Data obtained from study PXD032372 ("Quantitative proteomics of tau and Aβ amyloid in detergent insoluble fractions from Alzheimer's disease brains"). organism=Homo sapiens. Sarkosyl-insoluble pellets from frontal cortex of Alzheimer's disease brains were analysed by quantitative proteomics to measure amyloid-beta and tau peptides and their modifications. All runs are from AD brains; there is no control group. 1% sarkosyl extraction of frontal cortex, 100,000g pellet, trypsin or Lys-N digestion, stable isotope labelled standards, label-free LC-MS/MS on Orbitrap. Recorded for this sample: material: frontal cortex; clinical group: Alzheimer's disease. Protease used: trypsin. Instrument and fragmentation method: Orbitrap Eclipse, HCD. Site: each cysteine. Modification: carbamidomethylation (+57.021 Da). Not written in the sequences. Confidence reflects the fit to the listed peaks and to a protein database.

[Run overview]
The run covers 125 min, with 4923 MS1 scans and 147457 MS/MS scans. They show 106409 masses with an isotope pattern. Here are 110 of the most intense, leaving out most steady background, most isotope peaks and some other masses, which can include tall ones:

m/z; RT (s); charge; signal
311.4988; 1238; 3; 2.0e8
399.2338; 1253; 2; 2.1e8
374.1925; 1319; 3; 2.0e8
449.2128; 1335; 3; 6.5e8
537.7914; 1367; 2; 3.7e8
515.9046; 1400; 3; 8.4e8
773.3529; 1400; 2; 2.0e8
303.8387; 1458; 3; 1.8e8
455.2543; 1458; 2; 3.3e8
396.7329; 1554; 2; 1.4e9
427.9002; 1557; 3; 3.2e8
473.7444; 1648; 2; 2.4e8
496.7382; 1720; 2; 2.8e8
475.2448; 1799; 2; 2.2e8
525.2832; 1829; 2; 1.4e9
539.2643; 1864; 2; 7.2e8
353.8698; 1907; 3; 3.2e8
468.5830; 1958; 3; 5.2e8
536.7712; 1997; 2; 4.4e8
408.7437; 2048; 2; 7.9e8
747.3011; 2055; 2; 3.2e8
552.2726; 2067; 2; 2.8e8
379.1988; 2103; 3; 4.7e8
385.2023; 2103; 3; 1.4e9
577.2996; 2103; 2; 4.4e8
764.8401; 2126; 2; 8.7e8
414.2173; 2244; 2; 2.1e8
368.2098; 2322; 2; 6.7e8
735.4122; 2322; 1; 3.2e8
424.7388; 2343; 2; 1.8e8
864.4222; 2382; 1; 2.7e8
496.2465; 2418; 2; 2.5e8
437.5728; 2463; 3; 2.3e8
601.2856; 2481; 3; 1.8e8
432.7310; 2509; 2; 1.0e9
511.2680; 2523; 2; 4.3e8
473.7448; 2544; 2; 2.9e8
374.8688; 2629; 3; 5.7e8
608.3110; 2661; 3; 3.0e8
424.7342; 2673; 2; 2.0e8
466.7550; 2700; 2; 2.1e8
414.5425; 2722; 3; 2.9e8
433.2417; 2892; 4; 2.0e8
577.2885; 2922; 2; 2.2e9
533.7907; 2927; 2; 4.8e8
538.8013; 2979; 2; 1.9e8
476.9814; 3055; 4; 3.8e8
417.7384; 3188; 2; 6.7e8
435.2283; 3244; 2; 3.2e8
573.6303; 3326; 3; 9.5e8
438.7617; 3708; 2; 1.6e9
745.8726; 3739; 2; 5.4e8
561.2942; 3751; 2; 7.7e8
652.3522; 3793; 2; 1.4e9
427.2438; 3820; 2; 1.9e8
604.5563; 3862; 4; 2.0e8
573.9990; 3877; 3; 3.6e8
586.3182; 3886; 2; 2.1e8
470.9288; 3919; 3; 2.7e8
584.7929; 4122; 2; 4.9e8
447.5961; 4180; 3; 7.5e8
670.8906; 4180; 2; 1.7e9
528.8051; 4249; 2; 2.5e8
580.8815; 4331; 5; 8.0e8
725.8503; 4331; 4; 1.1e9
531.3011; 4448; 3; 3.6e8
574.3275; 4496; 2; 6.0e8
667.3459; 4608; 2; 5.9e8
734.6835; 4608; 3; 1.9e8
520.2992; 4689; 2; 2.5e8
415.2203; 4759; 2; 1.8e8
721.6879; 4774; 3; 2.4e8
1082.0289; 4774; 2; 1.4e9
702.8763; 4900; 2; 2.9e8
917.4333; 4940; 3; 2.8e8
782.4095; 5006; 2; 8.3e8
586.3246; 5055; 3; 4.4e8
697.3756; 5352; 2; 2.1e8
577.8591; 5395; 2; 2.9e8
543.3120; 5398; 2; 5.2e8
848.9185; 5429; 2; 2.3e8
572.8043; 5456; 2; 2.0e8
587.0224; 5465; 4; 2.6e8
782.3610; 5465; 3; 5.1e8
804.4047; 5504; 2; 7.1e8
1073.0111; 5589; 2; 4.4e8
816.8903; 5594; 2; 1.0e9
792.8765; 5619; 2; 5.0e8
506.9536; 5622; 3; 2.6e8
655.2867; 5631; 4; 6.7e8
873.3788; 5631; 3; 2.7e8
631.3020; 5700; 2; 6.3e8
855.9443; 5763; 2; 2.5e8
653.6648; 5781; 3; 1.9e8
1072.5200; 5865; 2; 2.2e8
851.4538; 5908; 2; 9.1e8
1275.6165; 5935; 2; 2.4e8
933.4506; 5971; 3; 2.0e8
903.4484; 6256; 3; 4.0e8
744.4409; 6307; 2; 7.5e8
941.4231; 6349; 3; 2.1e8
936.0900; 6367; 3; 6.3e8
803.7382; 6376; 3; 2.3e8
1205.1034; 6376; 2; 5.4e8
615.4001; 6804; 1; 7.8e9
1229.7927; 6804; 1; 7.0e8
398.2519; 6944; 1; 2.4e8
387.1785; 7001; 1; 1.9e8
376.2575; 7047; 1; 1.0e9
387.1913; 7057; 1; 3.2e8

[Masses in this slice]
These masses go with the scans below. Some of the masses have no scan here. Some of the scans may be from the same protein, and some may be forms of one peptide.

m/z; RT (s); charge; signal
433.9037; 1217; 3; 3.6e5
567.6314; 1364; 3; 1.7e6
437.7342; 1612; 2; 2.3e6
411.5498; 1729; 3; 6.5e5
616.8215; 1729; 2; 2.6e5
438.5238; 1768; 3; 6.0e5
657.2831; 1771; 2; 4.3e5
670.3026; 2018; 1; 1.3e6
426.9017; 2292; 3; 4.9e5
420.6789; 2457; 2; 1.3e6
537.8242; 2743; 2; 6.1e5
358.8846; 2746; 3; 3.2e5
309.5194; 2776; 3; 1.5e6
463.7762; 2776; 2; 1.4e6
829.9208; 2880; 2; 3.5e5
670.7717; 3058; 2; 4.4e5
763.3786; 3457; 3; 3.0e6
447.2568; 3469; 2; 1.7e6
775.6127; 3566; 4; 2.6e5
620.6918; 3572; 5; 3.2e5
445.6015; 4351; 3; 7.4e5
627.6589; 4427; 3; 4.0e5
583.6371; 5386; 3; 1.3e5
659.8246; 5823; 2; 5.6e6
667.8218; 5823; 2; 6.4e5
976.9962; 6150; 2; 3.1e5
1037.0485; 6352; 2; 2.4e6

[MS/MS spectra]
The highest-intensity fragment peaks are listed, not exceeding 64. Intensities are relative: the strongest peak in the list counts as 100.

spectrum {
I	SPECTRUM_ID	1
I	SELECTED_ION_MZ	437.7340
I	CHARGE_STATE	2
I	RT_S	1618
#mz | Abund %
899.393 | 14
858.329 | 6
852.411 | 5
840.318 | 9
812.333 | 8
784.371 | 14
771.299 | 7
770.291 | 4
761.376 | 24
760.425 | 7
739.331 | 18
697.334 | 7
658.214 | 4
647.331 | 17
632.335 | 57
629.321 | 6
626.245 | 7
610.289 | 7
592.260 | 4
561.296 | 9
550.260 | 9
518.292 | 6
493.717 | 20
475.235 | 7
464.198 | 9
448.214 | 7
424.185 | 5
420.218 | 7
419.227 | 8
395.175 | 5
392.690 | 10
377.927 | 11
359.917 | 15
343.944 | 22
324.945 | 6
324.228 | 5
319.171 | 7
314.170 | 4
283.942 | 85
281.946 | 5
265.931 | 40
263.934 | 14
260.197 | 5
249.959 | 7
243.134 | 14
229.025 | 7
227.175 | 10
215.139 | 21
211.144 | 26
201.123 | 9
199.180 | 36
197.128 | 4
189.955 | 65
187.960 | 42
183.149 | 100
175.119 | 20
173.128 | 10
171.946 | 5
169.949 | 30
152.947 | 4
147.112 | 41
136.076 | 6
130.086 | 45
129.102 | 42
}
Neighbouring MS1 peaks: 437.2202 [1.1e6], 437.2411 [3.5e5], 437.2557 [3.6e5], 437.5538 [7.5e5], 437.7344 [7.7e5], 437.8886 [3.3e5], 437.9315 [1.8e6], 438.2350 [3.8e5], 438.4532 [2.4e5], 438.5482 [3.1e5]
Leading candidate: IEAIEGSR
Probability: 0.90
From: Ubiquitin carboxyl-terminal hydrolase 11 (USP11, P51784)
Explained peaks: 632.34 = y_6, 761.38 = y_7, 215.14 = a_2, 175.12 = y_1, 243.13 = b_2, 561.30 = y_5, 448.21 = y_4, 319.17 = y_3, 314.17 = b_3

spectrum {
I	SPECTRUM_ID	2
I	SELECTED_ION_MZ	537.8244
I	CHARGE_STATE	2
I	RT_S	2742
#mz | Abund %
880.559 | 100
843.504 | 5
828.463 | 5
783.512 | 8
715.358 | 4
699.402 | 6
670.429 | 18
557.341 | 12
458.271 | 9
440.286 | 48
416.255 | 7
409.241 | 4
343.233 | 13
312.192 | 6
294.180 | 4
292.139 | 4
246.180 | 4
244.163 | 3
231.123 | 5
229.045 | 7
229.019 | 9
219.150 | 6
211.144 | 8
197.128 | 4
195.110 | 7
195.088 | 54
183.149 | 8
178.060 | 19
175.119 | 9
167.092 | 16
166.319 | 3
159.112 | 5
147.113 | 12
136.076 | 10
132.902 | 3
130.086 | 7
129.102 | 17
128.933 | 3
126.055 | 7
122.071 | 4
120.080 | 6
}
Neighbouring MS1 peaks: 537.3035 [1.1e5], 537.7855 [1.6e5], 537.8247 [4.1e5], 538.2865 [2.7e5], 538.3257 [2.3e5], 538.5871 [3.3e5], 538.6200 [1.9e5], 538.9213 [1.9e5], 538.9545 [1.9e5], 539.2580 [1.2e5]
Leading candidate: GHPLLVSVPR
Probability: 0.99
From: Ubiquitin carboxyl-terminal hydrolase 11 (USP11, P51784)
Explained peaks: 880.56 = y_8, 195.09 = b_2, 670.43 = y_6, 167.09 = a_2, 557.34 = y_5, 175.12 = y_1, 458.27 = y_4, 183.15 = internal PL-CO, 783.51 = y_7, 211.14 = internal PL, 197.13 = internal VP, 292.14 = b_3

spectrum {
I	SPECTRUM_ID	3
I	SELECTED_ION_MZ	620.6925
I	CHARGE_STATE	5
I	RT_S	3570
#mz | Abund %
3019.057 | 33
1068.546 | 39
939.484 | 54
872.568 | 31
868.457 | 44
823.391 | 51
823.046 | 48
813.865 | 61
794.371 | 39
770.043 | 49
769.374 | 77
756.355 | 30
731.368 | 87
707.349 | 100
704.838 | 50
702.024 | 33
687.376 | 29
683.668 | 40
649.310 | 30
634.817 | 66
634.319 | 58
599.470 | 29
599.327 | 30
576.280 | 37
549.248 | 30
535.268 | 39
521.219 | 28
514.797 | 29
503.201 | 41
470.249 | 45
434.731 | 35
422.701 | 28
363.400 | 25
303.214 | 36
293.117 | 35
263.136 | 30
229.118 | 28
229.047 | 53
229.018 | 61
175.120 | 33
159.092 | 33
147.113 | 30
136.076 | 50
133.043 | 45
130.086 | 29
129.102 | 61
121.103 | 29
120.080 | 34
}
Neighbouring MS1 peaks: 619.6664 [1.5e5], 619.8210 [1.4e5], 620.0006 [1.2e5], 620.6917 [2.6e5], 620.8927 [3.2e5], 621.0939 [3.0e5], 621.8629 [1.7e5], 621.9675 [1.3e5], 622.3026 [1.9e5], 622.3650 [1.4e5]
Leading candidate: EYVELCDAAGRPDQEVAQEAWQNHKR
Probability: 0.90
From: Ubiquitin carboxyl-terminal hydrolase 11 (USP11, P51784)
Explained peaks: 707.35 = y_18^3, 769.37 = y_20^3, 634.32 = b_5, 939.48 = y_7, 136.08 = immonium Y, 470.25 = y_7^2, 133.04 = immonium C(cam), 868.46 = y_6, 683.67 = y_17^3, 1068.55 = y_8, 303.21 = y_2, 434.73 = y_6^2, 293.12 = b_2, 175.12 = y_1, 159.09 = immonium W, 521.22 = b_4

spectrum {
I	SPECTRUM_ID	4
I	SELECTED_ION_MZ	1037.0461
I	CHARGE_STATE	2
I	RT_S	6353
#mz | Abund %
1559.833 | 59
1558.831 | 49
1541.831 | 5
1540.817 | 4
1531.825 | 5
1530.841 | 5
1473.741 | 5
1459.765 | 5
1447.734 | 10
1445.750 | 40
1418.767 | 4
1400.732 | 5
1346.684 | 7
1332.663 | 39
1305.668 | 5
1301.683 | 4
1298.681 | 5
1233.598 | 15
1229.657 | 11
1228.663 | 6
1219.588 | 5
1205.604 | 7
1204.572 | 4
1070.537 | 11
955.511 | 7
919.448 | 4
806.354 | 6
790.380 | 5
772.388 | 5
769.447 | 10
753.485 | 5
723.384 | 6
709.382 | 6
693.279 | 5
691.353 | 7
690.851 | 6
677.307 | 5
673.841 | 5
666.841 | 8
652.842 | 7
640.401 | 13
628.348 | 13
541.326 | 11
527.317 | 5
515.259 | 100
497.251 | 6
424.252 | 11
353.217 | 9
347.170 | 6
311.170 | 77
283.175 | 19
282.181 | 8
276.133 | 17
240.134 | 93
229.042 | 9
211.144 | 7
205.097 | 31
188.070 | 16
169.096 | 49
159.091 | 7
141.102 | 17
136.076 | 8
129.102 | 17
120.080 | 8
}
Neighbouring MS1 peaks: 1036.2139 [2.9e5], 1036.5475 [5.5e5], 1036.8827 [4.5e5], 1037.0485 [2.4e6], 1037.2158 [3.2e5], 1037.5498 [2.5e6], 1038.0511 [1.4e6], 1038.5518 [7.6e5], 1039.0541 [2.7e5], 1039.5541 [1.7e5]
Leading candidate: LKEGLVEGEDYVLLPAAAW
Probability: 0.99
From: Ubiquitin carboxyl-terminal hydrolase 11 (USP11, P51784)
Explained peaks: 515.26 = y_5, 240.13 = internal PAA, 311.17 = internal PAAA, 1559.83 = b_14 isotope, 169.10 = internal PA, 1558.83 = b_14, 1445.75 = b_13, 1332.66 = b_12, 205.10 = y_1, 276.13 = y_2, 141.10 = internal PA-CO, 1233.60 = b_11, 628.35 = y_6, 640.40 = b_6, 1070.54 = b_10, 541.33 = b_5, 769.45 = b_7, 353.22 = b_3-H2O, 136.08 = immonium Y, 666.84 = b_12^2, 282.18 = internal LPA, 159.09 = immonium W, 1205.60 = a_11, 211.14 = internal LP, 955.51 = b_9, 347.17 = y_3, 723.38 = b_13^2, 1541.83 = b_14-H2O isotope, 1530.84 = a_14, 1540.82 = b_14-H2O

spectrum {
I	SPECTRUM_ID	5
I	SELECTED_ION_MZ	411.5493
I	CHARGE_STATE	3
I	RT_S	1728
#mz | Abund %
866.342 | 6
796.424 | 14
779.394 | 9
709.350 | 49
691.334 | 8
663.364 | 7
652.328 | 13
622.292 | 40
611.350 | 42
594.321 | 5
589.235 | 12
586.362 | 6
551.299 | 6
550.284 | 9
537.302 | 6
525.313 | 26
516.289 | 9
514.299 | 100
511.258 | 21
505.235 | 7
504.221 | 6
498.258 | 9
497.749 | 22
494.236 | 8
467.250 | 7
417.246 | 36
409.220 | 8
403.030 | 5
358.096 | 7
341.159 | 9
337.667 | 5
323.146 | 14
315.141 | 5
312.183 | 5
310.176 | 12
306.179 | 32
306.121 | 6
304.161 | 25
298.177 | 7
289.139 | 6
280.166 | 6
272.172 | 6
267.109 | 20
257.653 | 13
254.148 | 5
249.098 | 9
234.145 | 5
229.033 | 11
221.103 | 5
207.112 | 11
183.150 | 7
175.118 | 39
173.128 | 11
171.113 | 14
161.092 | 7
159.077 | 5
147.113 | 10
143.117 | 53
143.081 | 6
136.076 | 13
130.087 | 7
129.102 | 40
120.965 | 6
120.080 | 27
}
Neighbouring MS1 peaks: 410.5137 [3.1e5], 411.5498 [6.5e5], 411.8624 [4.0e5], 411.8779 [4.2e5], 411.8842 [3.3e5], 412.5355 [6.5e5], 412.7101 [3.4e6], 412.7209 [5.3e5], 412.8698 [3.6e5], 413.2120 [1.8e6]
Leading candidate: GLEHGQPPIER
Probability: 0.99
From: Ubiquitin carboxyl-terminal hydrolase 11 (USP11, P51784)
Explained peaks: 514.30 = y_4, 143.12 = a_2, 611.35 = y_5, 622.29 = b_6, 175.12 = y_1, 417.25 = y_3, 306.18 = y_5^2, 304.16 = y_2, 267.11 = internal EH, 171.11 = b_2, 796.42 = y_7, 323.15 = internal HGQ, 257.65 = y_4^2, 249.10 = internal EH-H2O, 494.24 = b_5, 467.25 = y_8^2, 594.32 = y_5-NH3

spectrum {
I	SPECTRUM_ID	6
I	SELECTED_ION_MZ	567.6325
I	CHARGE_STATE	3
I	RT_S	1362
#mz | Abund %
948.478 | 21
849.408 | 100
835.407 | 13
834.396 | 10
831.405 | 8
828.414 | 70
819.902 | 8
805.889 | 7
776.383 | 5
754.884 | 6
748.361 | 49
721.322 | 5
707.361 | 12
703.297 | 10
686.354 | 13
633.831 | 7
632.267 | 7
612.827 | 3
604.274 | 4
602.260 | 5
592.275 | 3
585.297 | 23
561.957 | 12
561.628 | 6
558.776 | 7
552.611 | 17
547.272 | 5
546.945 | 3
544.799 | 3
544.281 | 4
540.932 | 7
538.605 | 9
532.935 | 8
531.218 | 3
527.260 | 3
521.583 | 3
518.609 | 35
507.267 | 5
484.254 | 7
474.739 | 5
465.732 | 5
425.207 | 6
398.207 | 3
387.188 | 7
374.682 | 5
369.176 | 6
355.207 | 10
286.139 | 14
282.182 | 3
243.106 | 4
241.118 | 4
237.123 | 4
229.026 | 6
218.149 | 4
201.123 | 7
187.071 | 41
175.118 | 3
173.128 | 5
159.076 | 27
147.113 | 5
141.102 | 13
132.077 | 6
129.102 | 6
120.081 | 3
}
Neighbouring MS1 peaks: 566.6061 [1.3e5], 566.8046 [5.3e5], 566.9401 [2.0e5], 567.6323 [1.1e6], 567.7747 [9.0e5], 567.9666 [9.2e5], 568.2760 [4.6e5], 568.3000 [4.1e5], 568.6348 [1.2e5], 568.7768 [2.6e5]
Leading candidate: LHDKMKVDMSGLQAK
Probability: 0.40
From: Coiled-coil domain-containing protein 144A (CCDC144A, A2RUR9) (or a close relative), if the peptide is right
Explained peaks: 849.41 = y_8, 948.48 = y_9, 561.96 = precursor-NH3^3, 831.41 = y_8-H2O, 201.12 = y_2-NH3, 484.25 = b_8^2, 129.10 = y_1-H2O, 425.21 = y_8^2, 561.63 = precursor-H2O^3, 474.74 = y_9^2, 465.73 = y_9-H2O^2, 147.11 = y_1, 218.15 = y_2
Probably co-isolated: DAVTYTEHAK (2+, m/z 567.77): 187.07 = b_2, 286.14 = b_3, 355.21 = y_3, 387.19 = b_4, 585.30 = y_5, 748.36 = y_6

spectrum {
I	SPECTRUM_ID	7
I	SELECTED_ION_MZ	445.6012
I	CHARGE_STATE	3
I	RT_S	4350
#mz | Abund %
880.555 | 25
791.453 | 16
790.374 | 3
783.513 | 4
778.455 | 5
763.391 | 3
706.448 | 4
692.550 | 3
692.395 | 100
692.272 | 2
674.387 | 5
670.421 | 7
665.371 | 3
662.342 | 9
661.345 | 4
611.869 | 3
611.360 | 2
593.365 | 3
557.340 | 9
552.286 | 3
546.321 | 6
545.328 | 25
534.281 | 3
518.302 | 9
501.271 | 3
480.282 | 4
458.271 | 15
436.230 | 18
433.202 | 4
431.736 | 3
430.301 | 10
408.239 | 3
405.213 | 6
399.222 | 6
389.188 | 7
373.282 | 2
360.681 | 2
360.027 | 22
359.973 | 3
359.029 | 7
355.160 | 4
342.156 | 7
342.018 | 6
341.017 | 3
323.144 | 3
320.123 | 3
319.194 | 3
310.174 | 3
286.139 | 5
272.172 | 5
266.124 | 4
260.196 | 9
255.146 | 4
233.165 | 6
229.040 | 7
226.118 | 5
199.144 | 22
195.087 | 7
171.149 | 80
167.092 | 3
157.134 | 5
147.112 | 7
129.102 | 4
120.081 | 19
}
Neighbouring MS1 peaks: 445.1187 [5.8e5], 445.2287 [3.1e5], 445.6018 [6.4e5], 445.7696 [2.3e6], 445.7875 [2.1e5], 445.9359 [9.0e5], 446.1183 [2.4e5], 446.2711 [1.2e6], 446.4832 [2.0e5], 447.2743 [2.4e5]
Relative to scan 2, this peptide measures about 260.15 Da heavier. The peaks in common include that scan's y_4, y_5, y_6, y_7 and y_8. Moved by the same mass: scan 2's b_3 to 552.29 (b_5 here).
Leading candidate: LFGHPLLVSVPR
Probability: 0.99
From: Ubiquitin carboxyl-terminal hydrolase 11 (USP11, P51784)
Explained peaks: 880.56 = y_8, 120.08 = immonium F, 458.27 = y_4, 557.34 = y_5, 670.42 = y_6, 233.17 = a_2, 272.17 = y_2, 778.46 = b_7, 255.15 = y_2-NH3, 783.51 = y_7, 534.28 = b_5-H2O, 552.29 = b_5, 665.37 = b_6, 611.36 = y_11^2

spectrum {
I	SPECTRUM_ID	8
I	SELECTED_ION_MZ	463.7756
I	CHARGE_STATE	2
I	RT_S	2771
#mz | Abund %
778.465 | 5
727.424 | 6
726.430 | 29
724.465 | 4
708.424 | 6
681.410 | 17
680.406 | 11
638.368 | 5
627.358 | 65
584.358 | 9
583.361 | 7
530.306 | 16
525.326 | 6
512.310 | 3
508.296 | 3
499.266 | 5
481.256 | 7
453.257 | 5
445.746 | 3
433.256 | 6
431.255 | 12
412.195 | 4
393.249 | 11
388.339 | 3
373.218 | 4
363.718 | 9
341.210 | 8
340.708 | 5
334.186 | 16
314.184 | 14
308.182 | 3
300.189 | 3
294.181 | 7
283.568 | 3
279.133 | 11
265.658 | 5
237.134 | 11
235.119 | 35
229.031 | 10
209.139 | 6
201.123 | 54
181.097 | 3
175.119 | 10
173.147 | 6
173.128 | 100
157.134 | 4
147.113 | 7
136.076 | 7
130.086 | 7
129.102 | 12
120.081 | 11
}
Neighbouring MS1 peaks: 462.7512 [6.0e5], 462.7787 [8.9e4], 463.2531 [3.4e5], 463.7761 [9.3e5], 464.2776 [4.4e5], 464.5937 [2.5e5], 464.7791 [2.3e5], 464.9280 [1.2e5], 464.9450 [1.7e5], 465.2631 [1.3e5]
Leading candidate: SIVPHVFK
Probability: 0.99
From: Ubiquitin carboxyl-terminal hydrolase 11 (USP11, P51784)
Explained peaks: 173.13 = a_2, 627.36 = y_5, 201.12 = b_2, 235.12 = internal PH, 726.43 = y_6, 530.31 = y_4, 334.19 = internal VPH, 314.18 = y_5^2, 129.10 = y_1-H2O, 393.25 = y_3, 120.08 = immonium F, 237.13 = internal HV, 363.72 = y_6^2, 481.26 = internal PHVF, 147.11 = y_1, 294.18 = y_2, 130.09 = y_1-NH3, 433.26 = internal VPHV, 209.14 = internal HV-CO, 265.66 = y_4^2, 300.19 = b_3, 308.18 = b_6-H2O^2

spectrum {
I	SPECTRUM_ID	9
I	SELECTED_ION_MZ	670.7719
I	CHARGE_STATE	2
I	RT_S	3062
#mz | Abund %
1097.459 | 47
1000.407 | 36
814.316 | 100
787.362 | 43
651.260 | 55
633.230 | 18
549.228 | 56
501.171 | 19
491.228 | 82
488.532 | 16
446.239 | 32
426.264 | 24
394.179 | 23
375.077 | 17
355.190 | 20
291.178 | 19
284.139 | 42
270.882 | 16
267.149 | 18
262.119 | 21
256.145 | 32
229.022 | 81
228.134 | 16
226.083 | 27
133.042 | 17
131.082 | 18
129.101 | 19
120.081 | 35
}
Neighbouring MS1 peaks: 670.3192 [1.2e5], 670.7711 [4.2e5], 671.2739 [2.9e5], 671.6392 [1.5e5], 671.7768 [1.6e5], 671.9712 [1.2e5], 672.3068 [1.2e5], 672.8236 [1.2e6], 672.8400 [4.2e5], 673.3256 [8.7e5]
Leading candidate: ENPWYCPSCK
Probability: 0.99
From: Ubiquitin carboxyl-terminal hydrolase 11 (USP11, P51784)
Explained peaks: 814.32 = y_6, 491.23 = y_4, 549.23 = y_8^2, 651.26 = y_5, 1097.46 = y_8, 284.14 = internal PW, 1000.41 = y_7, 256.15 = internal PW-CO, 226.08 = b_2-H2O, 394.18 = y_3, 129.10 = y_1-H2O, 133.04 = immonium C(cam)

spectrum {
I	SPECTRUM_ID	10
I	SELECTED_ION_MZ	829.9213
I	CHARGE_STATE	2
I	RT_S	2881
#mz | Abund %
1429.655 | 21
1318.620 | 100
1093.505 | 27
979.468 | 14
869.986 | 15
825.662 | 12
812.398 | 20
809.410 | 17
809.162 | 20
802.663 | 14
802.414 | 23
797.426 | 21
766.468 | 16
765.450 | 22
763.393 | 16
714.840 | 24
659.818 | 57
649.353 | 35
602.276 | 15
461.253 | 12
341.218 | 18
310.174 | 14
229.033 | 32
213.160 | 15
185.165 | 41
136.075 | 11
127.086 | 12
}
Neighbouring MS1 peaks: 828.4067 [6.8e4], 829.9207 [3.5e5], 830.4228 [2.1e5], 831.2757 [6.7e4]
Leading candidate: VIQPQNESNPELYK
Probability: 0.99
From: Ubiquitin carboxyl-terminal hydrolase 11 (USP11, P51784)
Explained peaks: 1318.62 = y_11, 659.82 = y_11^2, 185.17 = a_2, 649.35 = y_5, 1093.51 = y_9, 714.84 = y_12-H2O^2, 1429.66 = y_12-NH3, 341.22 = b_3, 809.41 = b_7, 763.39 = y_6, 213.16 = b_2, 602.28 = y_10-H2O^2, 979.47 = y_8, 310.17 = y_2, 136.08 = immonium Y

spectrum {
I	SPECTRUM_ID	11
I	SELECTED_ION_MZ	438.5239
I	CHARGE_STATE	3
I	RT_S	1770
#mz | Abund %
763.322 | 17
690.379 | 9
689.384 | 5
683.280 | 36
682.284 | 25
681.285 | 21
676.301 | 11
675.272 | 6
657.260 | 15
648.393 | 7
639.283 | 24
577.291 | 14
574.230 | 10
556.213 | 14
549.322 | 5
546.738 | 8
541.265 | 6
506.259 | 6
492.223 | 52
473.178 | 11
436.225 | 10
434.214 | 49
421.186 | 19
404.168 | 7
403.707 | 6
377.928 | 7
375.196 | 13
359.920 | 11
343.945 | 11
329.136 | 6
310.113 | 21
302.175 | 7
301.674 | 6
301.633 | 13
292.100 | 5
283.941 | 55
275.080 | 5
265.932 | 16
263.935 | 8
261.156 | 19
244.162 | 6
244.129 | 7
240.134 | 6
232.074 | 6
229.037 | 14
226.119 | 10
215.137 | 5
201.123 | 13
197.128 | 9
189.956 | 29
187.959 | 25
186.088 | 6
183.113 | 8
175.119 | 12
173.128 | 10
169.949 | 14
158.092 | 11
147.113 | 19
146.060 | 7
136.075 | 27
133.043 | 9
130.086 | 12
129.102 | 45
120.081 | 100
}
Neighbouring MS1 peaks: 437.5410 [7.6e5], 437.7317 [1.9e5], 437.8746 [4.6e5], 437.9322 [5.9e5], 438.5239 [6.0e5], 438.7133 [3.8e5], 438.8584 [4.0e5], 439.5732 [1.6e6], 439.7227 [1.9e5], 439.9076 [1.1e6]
Leading candidate: DGHYTTFACNK
Probability: 0.99
From: Ubiquitin carboxyl-terminal hydrolase 11 (USP11, P51784)
Explained peaks: 120.08 = immonium F, 492.22 = y_4, 129.10 = y_1-H2O, 136.08 = immonium Y, 639.28 = y_5, 310.11 = b_3, 261.16 = y_2, 421.19 = y_3, 147.11 = y_1, 657.26 = b_6-H2O, 556.21 = b_5-H2O, 130.09 = y_1-NH3, 473.18 = b_4, 574.23 = b_5, 133.04 = immonium C(cam), 244.13 = y_2-NH3, 675.27 = b_6, 329.14 = b_6-H2O^2, 292.10 = b_3-H2O

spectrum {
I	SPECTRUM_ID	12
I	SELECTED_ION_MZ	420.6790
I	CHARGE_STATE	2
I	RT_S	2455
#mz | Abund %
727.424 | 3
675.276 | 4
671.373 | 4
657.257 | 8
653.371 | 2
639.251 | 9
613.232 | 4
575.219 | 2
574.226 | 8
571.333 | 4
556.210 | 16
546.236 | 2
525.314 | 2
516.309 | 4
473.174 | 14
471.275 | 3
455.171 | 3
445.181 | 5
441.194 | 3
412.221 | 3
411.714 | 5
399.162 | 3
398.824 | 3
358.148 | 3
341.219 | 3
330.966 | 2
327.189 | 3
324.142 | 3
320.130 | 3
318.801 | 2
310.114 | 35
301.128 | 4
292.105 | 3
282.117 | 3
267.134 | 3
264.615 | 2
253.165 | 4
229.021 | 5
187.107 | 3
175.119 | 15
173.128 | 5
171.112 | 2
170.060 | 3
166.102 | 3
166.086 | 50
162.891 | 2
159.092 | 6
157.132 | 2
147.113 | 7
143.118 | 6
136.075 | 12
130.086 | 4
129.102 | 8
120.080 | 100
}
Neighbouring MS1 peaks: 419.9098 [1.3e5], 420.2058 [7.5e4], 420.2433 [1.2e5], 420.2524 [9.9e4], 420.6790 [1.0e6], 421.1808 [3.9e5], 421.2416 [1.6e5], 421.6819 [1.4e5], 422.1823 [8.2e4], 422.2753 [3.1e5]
Relative to scan 11, this peptide measures about 473.21 Da lighter. Shared peaks include that scan's b_3, b_4, b_5 and b_6.
Leading candidate: DGHYTTF
Probability: 0.85
From: Ubiquitin carboxyl-terminal hydrolase 11 (USP11, P51784)
Explained peaks: 120.08 = immonium F, 166.09 = y_1, 310.11 = b_3, 556.21 = b_5-H2O, 473.17 = b_4, 136.08 = immonium Y, 574.23 = b_5, 657.26 = b_6-H2O, 445.18 = a_4, 301.13 = internal HY, 675.28 = b_6, 267.13 = y_2, 358.15 = internal GHY, 455.17 = b_4-H2O, 292.11 = b_3-H2O, 282.12 = a_3

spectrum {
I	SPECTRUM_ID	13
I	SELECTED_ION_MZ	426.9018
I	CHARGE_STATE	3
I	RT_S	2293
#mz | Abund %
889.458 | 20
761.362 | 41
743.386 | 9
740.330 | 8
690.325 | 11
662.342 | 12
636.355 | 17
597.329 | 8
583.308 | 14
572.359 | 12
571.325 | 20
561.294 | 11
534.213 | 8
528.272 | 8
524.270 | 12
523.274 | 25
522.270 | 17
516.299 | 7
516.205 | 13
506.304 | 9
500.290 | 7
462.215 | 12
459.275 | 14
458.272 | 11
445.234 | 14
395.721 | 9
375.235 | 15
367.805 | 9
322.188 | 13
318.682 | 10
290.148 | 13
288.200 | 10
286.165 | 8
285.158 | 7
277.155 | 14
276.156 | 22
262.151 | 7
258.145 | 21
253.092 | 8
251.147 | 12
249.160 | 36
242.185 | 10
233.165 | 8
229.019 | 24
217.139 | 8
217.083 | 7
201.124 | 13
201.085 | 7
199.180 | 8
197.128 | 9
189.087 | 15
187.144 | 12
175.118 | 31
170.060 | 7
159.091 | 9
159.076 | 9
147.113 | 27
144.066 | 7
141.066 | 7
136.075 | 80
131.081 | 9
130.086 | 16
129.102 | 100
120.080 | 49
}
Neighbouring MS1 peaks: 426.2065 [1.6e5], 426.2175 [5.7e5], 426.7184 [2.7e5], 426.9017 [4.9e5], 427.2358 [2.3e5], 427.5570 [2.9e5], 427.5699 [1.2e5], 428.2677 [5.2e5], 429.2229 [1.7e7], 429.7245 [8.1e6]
Leading candidate: IYLKAEVADEK
Probability: 0.99
From: Protein kinase C alpha type (PRKCA, P17252)
Explained peaks: 129.10 = y_1-H2O, 136.08 = immonium Y, 761.36 = y_7, 249.16 = a_2, 147.11 = y_1, 276.16 = y_2, 258.15 = y_2-H2O, 889.46 = y_8, 130.09 = y_1-NH3, 445.23 = y_8^2, 583.31 = y_10^2, 277.16 = b_2, 462.22 = y_4, 561.29 = y_5, 690.33 = y_6

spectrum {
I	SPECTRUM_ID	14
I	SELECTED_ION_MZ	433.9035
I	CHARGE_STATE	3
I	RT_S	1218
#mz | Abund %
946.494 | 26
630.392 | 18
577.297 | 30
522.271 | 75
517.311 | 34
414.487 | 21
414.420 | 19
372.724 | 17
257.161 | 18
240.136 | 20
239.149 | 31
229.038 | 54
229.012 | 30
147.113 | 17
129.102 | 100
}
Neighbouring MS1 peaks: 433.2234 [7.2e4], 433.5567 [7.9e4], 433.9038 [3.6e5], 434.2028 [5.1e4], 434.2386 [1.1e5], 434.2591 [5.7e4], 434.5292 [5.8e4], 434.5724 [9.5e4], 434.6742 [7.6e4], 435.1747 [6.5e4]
Leading candidate: KQPSN[Deamidated]NLDRVK
Probability: 0.80
Next best: KQPSNN[Deamidated]LDRVK (0.15)
From: Protein kinase C alpha type (PRKCA, P17252)
Explained peaks under the best match: 129.10 = y_1-H2O, 522.27 = y_9^2, 517.31 = y_4, 239.15 = b_2-H2O, 577.30 = b_10^2, 946.49 = y_8, 240.14 = b_2-NH3, 257.16 = b_2, 630.39 = y_5, 372.72 = y_6^2, 147.11 = y_1

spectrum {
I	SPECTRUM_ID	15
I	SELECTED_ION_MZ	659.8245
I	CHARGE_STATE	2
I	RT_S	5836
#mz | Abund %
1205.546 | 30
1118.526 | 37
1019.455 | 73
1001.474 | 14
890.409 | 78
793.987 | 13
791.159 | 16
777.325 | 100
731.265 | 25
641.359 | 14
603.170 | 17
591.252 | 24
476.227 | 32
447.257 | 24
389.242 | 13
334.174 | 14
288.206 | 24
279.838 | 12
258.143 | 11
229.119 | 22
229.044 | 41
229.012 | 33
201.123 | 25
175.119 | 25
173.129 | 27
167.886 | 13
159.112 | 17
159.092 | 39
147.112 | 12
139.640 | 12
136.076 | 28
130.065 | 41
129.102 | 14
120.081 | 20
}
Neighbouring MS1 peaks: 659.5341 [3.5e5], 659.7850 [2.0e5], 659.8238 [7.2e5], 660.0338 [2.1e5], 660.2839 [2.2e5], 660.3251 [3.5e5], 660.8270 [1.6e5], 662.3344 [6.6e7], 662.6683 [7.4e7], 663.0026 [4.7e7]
Leading candidate: LSVEIWDWDR
Probability: 0.99
From: Protein kinase C alpha type (PRKCA, P17252)
Explained peaks: 777.33 = y_5, 890.41 = y_6, 1019.46 = y_7, 159.09 = immonium W, 1118.53 = y_8, 476.23 = y_3, 1205.55 = y_9, 173.13 = a_2, 201.12 = b_2, 175.12 = y_1, 591.25 = y_4, 229.12 = internal VE

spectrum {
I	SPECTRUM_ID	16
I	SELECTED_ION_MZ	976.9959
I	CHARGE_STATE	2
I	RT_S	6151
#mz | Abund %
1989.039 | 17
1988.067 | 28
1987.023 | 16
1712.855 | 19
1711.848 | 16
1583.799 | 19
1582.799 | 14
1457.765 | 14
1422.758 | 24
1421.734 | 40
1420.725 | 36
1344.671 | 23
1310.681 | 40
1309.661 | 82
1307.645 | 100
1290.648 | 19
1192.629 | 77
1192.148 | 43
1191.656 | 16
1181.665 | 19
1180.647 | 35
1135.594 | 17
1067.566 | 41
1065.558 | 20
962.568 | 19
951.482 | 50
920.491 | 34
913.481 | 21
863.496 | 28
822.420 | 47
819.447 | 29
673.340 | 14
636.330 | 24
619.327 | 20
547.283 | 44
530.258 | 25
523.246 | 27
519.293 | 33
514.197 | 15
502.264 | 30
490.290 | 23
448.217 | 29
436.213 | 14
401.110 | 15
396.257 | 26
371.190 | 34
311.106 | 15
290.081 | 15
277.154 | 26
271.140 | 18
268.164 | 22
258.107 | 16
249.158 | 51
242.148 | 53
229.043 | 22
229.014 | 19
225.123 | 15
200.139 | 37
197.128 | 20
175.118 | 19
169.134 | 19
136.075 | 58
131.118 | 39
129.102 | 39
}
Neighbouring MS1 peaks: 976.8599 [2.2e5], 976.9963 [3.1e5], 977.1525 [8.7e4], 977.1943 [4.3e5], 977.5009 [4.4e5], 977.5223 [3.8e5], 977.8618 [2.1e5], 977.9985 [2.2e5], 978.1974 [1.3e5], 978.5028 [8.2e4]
Leading candidate: LQECIELFTTVETLEK
Probability: 0.99
From: Ubiquitin carboxyl-terminal hydrolase 11 (USP11, P51784)
Explained peaks: 242.15 = b_2, 1067.57 = y_9, 129.10 = y_1-H2O, 1180.65 = y_10, 920.49 = y_8, 371.19 = b_3, 819.45 = y_7, 1422.76 = y_12, 490.29 = y_4, 619.33 = y_5, 1712.86 = y_14 isotope, 1583.80 = y_13 isotope, 1711.85 = y_14, 225.12 = b_2-NH3, 514.20 = b_4-NH3, 1582.80 = y_13

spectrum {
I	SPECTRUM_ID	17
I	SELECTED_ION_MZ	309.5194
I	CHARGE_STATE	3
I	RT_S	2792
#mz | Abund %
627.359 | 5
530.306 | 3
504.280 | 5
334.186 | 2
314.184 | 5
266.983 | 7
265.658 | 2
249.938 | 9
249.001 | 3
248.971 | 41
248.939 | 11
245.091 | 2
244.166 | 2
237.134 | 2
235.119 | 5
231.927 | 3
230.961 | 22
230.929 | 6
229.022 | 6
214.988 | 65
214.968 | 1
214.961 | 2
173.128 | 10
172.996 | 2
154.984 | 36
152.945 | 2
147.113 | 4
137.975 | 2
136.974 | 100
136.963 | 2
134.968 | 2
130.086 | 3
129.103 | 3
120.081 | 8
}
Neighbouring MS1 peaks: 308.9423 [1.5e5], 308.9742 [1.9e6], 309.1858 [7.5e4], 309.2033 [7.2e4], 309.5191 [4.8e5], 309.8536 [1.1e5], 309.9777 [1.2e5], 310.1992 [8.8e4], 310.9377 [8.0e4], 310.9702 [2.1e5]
Same neutral mass as scan 8, in a different charge state and at about the same time. The peaks in common include scan 8's y_1, y_4, y_4^2, y_5 and y_5^2.
Leading candidate: SIVPHVFK
Probability: 0.90
From: Ubiquitin carboxyl-terminal hydrolase 11 (USP11, P51784)
Explained peaks: 173.13 = a_2, 120.08 = immonium F, 314.18 = y_5^2, 627.36 = y_5, 147.11 = y_1, 130.09 = y_1-NH3, 530.31 = y_4, 129.10 = y_1-H2O, 265.66 = y_4^2

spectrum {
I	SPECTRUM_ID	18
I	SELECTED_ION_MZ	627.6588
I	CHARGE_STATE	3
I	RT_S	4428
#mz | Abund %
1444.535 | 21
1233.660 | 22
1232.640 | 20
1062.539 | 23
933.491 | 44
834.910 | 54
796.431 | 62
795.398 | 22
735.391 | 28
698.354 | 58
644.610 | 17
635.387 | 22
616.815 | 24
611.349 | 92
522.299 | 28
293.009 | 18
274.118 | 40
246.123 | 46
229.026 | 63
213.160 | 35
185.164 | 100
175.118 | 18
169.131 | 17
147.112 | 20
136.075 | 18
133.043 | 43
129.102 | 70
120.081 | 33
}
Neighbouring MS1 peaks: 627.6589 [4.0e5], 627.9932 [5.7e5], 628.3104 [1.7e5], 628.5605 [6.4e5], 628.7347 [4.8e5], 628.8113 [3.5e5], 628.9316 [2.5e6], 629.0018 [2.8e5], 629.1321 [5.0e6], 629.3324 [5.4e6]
Against scan 5, this peptide measures about 648.33 Da heavier. The peaks in common include scan 5's y_1, y_5 and y_7.
Leading candidate: LVSWYGLEHGQPPIER
Probability: 0.99
From: Ubiquitin carboxyl-terminal hydrolase 11 (USP11, P51784)
Explained peaks: 185.16 = a_2, 611.35 = y_5, 796.43 = y_7, 698.35 = y_12^2, 834.91 = y_14^2, 246.12 = internal SW-CO, 933.49 = y_8, 274.12 = internal SW, 213.16 = b_2, 616.82 = y_11^2, 1062.54 = y_9, 1232.64 = y_11, 136.08 = immonium Y, 175.12 = y_1

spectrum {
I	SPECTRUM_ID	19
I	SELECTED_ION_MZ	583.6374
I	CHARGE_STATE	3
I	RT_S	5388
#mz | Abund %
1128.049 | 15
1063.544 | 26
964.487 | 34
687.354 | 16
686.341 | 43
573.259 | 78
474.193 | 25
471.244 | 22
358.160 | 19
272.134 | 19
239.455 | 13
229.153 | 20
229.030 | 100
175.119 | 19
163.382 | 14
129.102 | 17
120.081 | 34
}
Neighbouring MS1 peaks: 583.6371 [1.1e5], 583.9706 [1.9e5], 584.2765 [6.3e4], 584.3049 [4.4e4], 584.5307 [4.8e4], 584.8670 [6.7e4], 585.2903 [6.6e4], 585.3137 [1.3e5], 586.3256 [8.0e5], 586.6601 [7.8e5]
Leading candidate: RN[Deamidated]DSVIVDTFHGLFK
Probability: 0.90
From: Ubiquitin carboxyl-terminal hydrolase 11 (USP11, P51784) (or a close relative)
Explained peaks: 573.26 = b_5, 686.34 = b_6, 964.49 = y_8, 120.08 = immonium F, 1063.54 = y_9, 474.19 = b_4, 272.13 = b_2, 129.10 = y_1-H2O

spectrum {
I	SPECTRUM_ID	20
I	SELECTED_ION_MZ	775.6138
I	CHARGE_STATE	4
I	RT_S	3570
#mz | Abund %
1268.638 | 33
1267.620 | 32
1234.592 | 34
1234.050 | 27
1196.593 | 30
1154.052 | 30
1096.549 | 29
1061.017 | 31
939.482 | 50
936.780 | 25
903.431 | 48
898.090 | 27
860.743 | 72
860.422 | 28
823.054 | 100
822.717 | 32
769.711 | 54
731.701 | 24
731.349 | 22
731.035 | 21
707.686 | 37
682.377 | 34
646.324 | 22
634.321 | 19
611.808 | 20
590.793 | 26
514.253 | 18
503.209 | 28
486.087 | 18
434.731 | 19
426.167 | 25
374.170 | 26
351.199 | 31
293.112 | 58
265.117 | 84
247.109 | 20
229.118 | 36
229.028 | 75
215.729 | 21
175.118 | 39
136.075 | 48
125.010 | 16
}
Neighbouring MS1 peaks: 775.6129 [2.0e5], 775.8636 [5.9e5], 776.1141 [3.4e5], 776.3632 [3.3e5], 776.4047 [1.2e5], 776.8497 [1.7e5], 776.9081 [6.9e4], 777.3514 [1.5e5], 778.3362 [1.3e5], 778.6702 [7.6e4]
Same neutral mass as scan 3, in a different charge state and at about the same time. The peaks in common include that scan's b_2, b_5, y_1, y_6^2 and y_7.
Leading candidate: EYVELCDAAGRPDQEVAQEAWQNHKR
Probability: 0.90
From: Ubiquitin carboxyl-terminal hydrolase 11 (USP11, P51784)
Explained peaks: 265.12 = a_2, 293.11 = b_2, 939.48 = y_7, 136.08 = immonium Y, 903.43 = y_23^3, 175.12 = y_1, 229.12 = internal VE, 682.38 = y_5, 822.72 = y_21^3, 1267.62 = y_10, 1196.59 = y_9, 503.21 = b_4-H2O, 860.42 = y_22^3, 374.17 = b_3-H2O, 731.04 = y_19^3, 434.73 = y_6^2, 634.32 = b_5

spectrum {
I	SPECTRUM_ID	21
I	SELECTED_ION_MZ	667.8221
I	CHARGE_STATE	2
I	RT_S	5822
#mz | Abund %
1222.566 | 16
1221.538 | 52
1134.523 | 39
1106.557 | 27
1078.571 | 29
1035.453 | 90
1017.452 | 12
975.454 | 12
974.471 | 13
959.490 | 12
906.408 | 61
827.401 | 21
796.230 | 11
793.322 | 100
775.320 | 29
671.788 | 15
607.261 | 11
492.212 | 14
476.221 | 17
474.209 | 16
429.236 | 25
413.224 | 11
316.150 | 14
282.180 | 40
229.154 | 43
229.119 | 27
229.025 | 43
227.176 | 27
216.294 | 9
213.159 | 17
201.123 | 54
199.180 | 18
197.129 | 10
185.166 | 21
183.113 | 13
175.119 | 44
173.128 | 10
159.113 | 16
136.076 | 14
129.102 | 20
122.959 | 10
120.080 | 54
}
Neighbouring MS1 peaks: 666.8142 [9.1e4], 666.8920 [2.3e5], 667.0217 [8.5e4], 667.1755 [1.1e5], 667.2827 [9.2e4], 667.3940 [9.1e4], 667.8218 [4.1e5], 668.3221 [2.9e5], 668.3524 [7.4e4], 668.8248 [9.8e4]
Leading candidate: LSVEIW[Oxidation]DWDR
Probability: 0.45
Next best: LSVEIWDW[Oxidation]DR (0.30)
From: Protein kinase C alpha type (PRKCA, P17252), if the peptide is right
Explained peaks under the best match: 793.32 = y_5, 1035.45 = y_7, 906.41 = y_6, 201.12 = b_2, 1221.54 = y_9, 175.12 = y_1, 282.18 = b_3-H2O, 1134.52 = y_8, 775.32 = y_5-H2O, 229.12 = internal VE, 429.24 = b_4, 476.22 = y_3, 316.15 = internal SVE, 183.11 = b_2-H2O, 1017.45 = y_7-H2O, 173.13 = a_2

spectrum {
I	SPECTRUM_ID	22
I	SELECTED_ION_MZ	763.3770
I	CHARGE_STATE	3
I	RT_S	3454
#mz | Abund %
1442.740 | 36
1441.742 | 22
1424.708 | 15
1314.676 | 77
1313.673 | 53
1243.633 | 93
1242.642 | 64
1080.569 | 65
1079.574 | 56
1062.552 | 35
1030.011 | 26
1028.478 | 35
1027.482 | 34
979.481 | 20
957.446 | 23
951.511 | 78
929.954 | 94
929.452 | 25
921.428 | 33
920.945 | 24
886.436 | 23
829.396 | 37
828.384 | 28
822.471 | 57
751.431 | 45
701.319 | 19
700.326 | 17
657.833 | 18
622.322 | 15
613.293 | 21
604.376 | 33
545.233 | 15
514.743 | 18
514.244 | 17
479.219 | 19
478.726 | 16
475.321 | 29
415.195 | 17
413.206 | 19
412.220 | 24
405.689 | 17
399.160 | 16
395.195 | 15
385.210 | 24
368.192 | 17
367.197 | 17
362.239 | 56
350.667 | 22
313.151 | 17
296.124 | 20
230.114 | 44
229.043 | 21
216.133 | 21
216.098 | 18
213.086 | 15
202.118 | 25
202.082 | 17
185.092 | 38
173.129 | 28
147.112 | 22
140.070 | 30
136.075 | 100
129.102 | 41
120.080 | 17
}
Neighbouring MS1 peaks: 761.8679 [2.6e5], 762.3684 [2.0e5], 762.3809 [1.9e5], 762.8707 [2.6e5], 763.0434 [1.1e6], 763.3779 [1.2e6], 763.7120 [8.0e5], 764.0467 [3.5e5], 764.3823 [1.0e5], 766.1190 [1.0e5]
Leading candidate: QTTVSNSQQAYQEAFEISKK as its M+1 isotope
Probability: 0.65
Next best: QTTVSNSQQAYQ[Deamidated]EAFEISKK (0.15)
From: 14-3-3 protein beta/alpha (YWHAB, P31946), if the peptide is right
Explained peaks under the best match: 136.08 = immonium Y, 929.95 = y_16^2 isotope, 951.51 = y_8, 1314.68 = y_11 isotope, 1080.57 = y_9 isotope, 1242.64 = y_10, 822.47 = y_7, 1079.57 = y_9, 362.24 = y_3, 1313.67 = y_11, 751.43 = y_6, 230.11 = b_2, 129.10 = y_1-H2O, 1442.74 = y_12 isotope, 1028.48 = b_10-NH3, 1062.55 = y_9-NH3, 1027.48 = b_10-H2O, 604.38 = y_5, 475.32 = y_4, 828.38 = b_8-H2O, 929.45 = y_16^2, 202.12 = a_2, 412.22 = b_4-H2O, 920.95 = y_16-NH3^2, 147.11 = y_1, 1441.74 = y_12, 216.13 = internal SK, 613.29 = b_6-H2O, 413.21 = b_4-NH3, 701.32 = b_7-NH3, 216.10 = internal SQ, 415.20 = internal SQQA, 120.08 = immonium F, 700.33 = b_7-H2O, 313.15 = b_3-H2O, 202.08 = internal SN, 213.09 = b_2-NH3, 1424.71 = y_12-NH3

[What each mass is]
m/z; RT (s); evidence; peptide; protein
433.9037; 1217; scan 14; KQPSN[Deamidated]NLDRVK (site uncertain); PRKCA
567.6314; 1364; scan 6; LHDKMKVDMSGLQAK (only a guess); CCDC144A (or a close relative), if the peptide is right
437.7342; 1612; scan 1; IEAIEGSR; USP11
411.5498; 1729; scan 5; GLEHGQPPIER; USP11
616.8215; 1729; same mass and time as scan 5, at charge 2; GLEHGQPPIER; USP11
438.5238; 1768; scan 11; DGHYTTFACNK; USP11
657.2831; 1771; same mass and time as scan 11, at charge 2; DGHYTTFACNK; USP11
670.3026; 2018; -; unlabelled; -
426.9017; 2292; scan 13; IYLKAEVADEK; PRKCA
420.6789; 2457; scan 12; DGHYTTF; USP11
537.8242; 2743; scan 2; GHPLLVSVPR; USP11
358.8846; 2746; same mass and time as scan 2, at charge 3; GHPLLVSVPR; USP11
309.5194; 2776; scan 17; SIVPHVFK; USP11
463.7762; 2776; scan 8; SIVPHVFK; USP11
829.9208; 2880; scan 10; VIQPQNESNPELYK; USP11
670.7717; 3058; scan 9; ENPWYCPSCK; USP11
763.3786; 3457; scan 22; QTTVSNSQQAYQEAFEISKK as its M+1 isotope (uncertain); YWHAB, if the peptide is right
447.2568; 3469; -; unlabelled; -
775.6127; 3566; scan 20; EYVELCDAAGRPDQEVAQEAWQNHKR; USP11
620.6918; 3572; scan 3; EYVELCDAAGRPDQEVAQEAWQNHKR; USP11
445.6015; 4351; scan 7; LFGHPLLVSVPR; USP11
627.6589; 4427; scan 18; LVSWYGLEHGQPPIER; USP11
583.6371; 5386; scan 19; RN[Deamidated]DSVIVDTFHGLFK; USP11 (or a close relative)
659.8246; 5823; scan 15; LSVEIWDWDR; PRKCA
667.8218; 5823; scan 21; LSVEIW[Oxidation]DWDR (only a guess); PRKCA, if the peptide is right
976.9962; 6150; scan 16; LQECIELFTTVETLEK; USP11
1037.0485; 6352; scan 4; LKEGLVEGEDYVLLPAAAW; USP11

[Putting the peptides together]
- Scans 1, 2, 3, 4, 5, 7, 8, 9, 10, 11, 12, 16, 17, 18, 19 and 20: 14 peptides of Ubiquitin carboxyl-terminal hydrolase 11 (USP11, P51784). These scans cover residues 145-163, 166-181, 376-383, 423-463, 578-585, 612-623, 781-806, 858-871 and 886-896 of its 963 residues. 1 of the peptides could also come from a close relative.
- Scans 13, 14 and 15: 3 peptides of Protein kinase C alpha type (PRKCA, P17252). These scans cover residues 162-172, 240-249 and 325-335 of its 672 residues. Scan 21 may belong here too.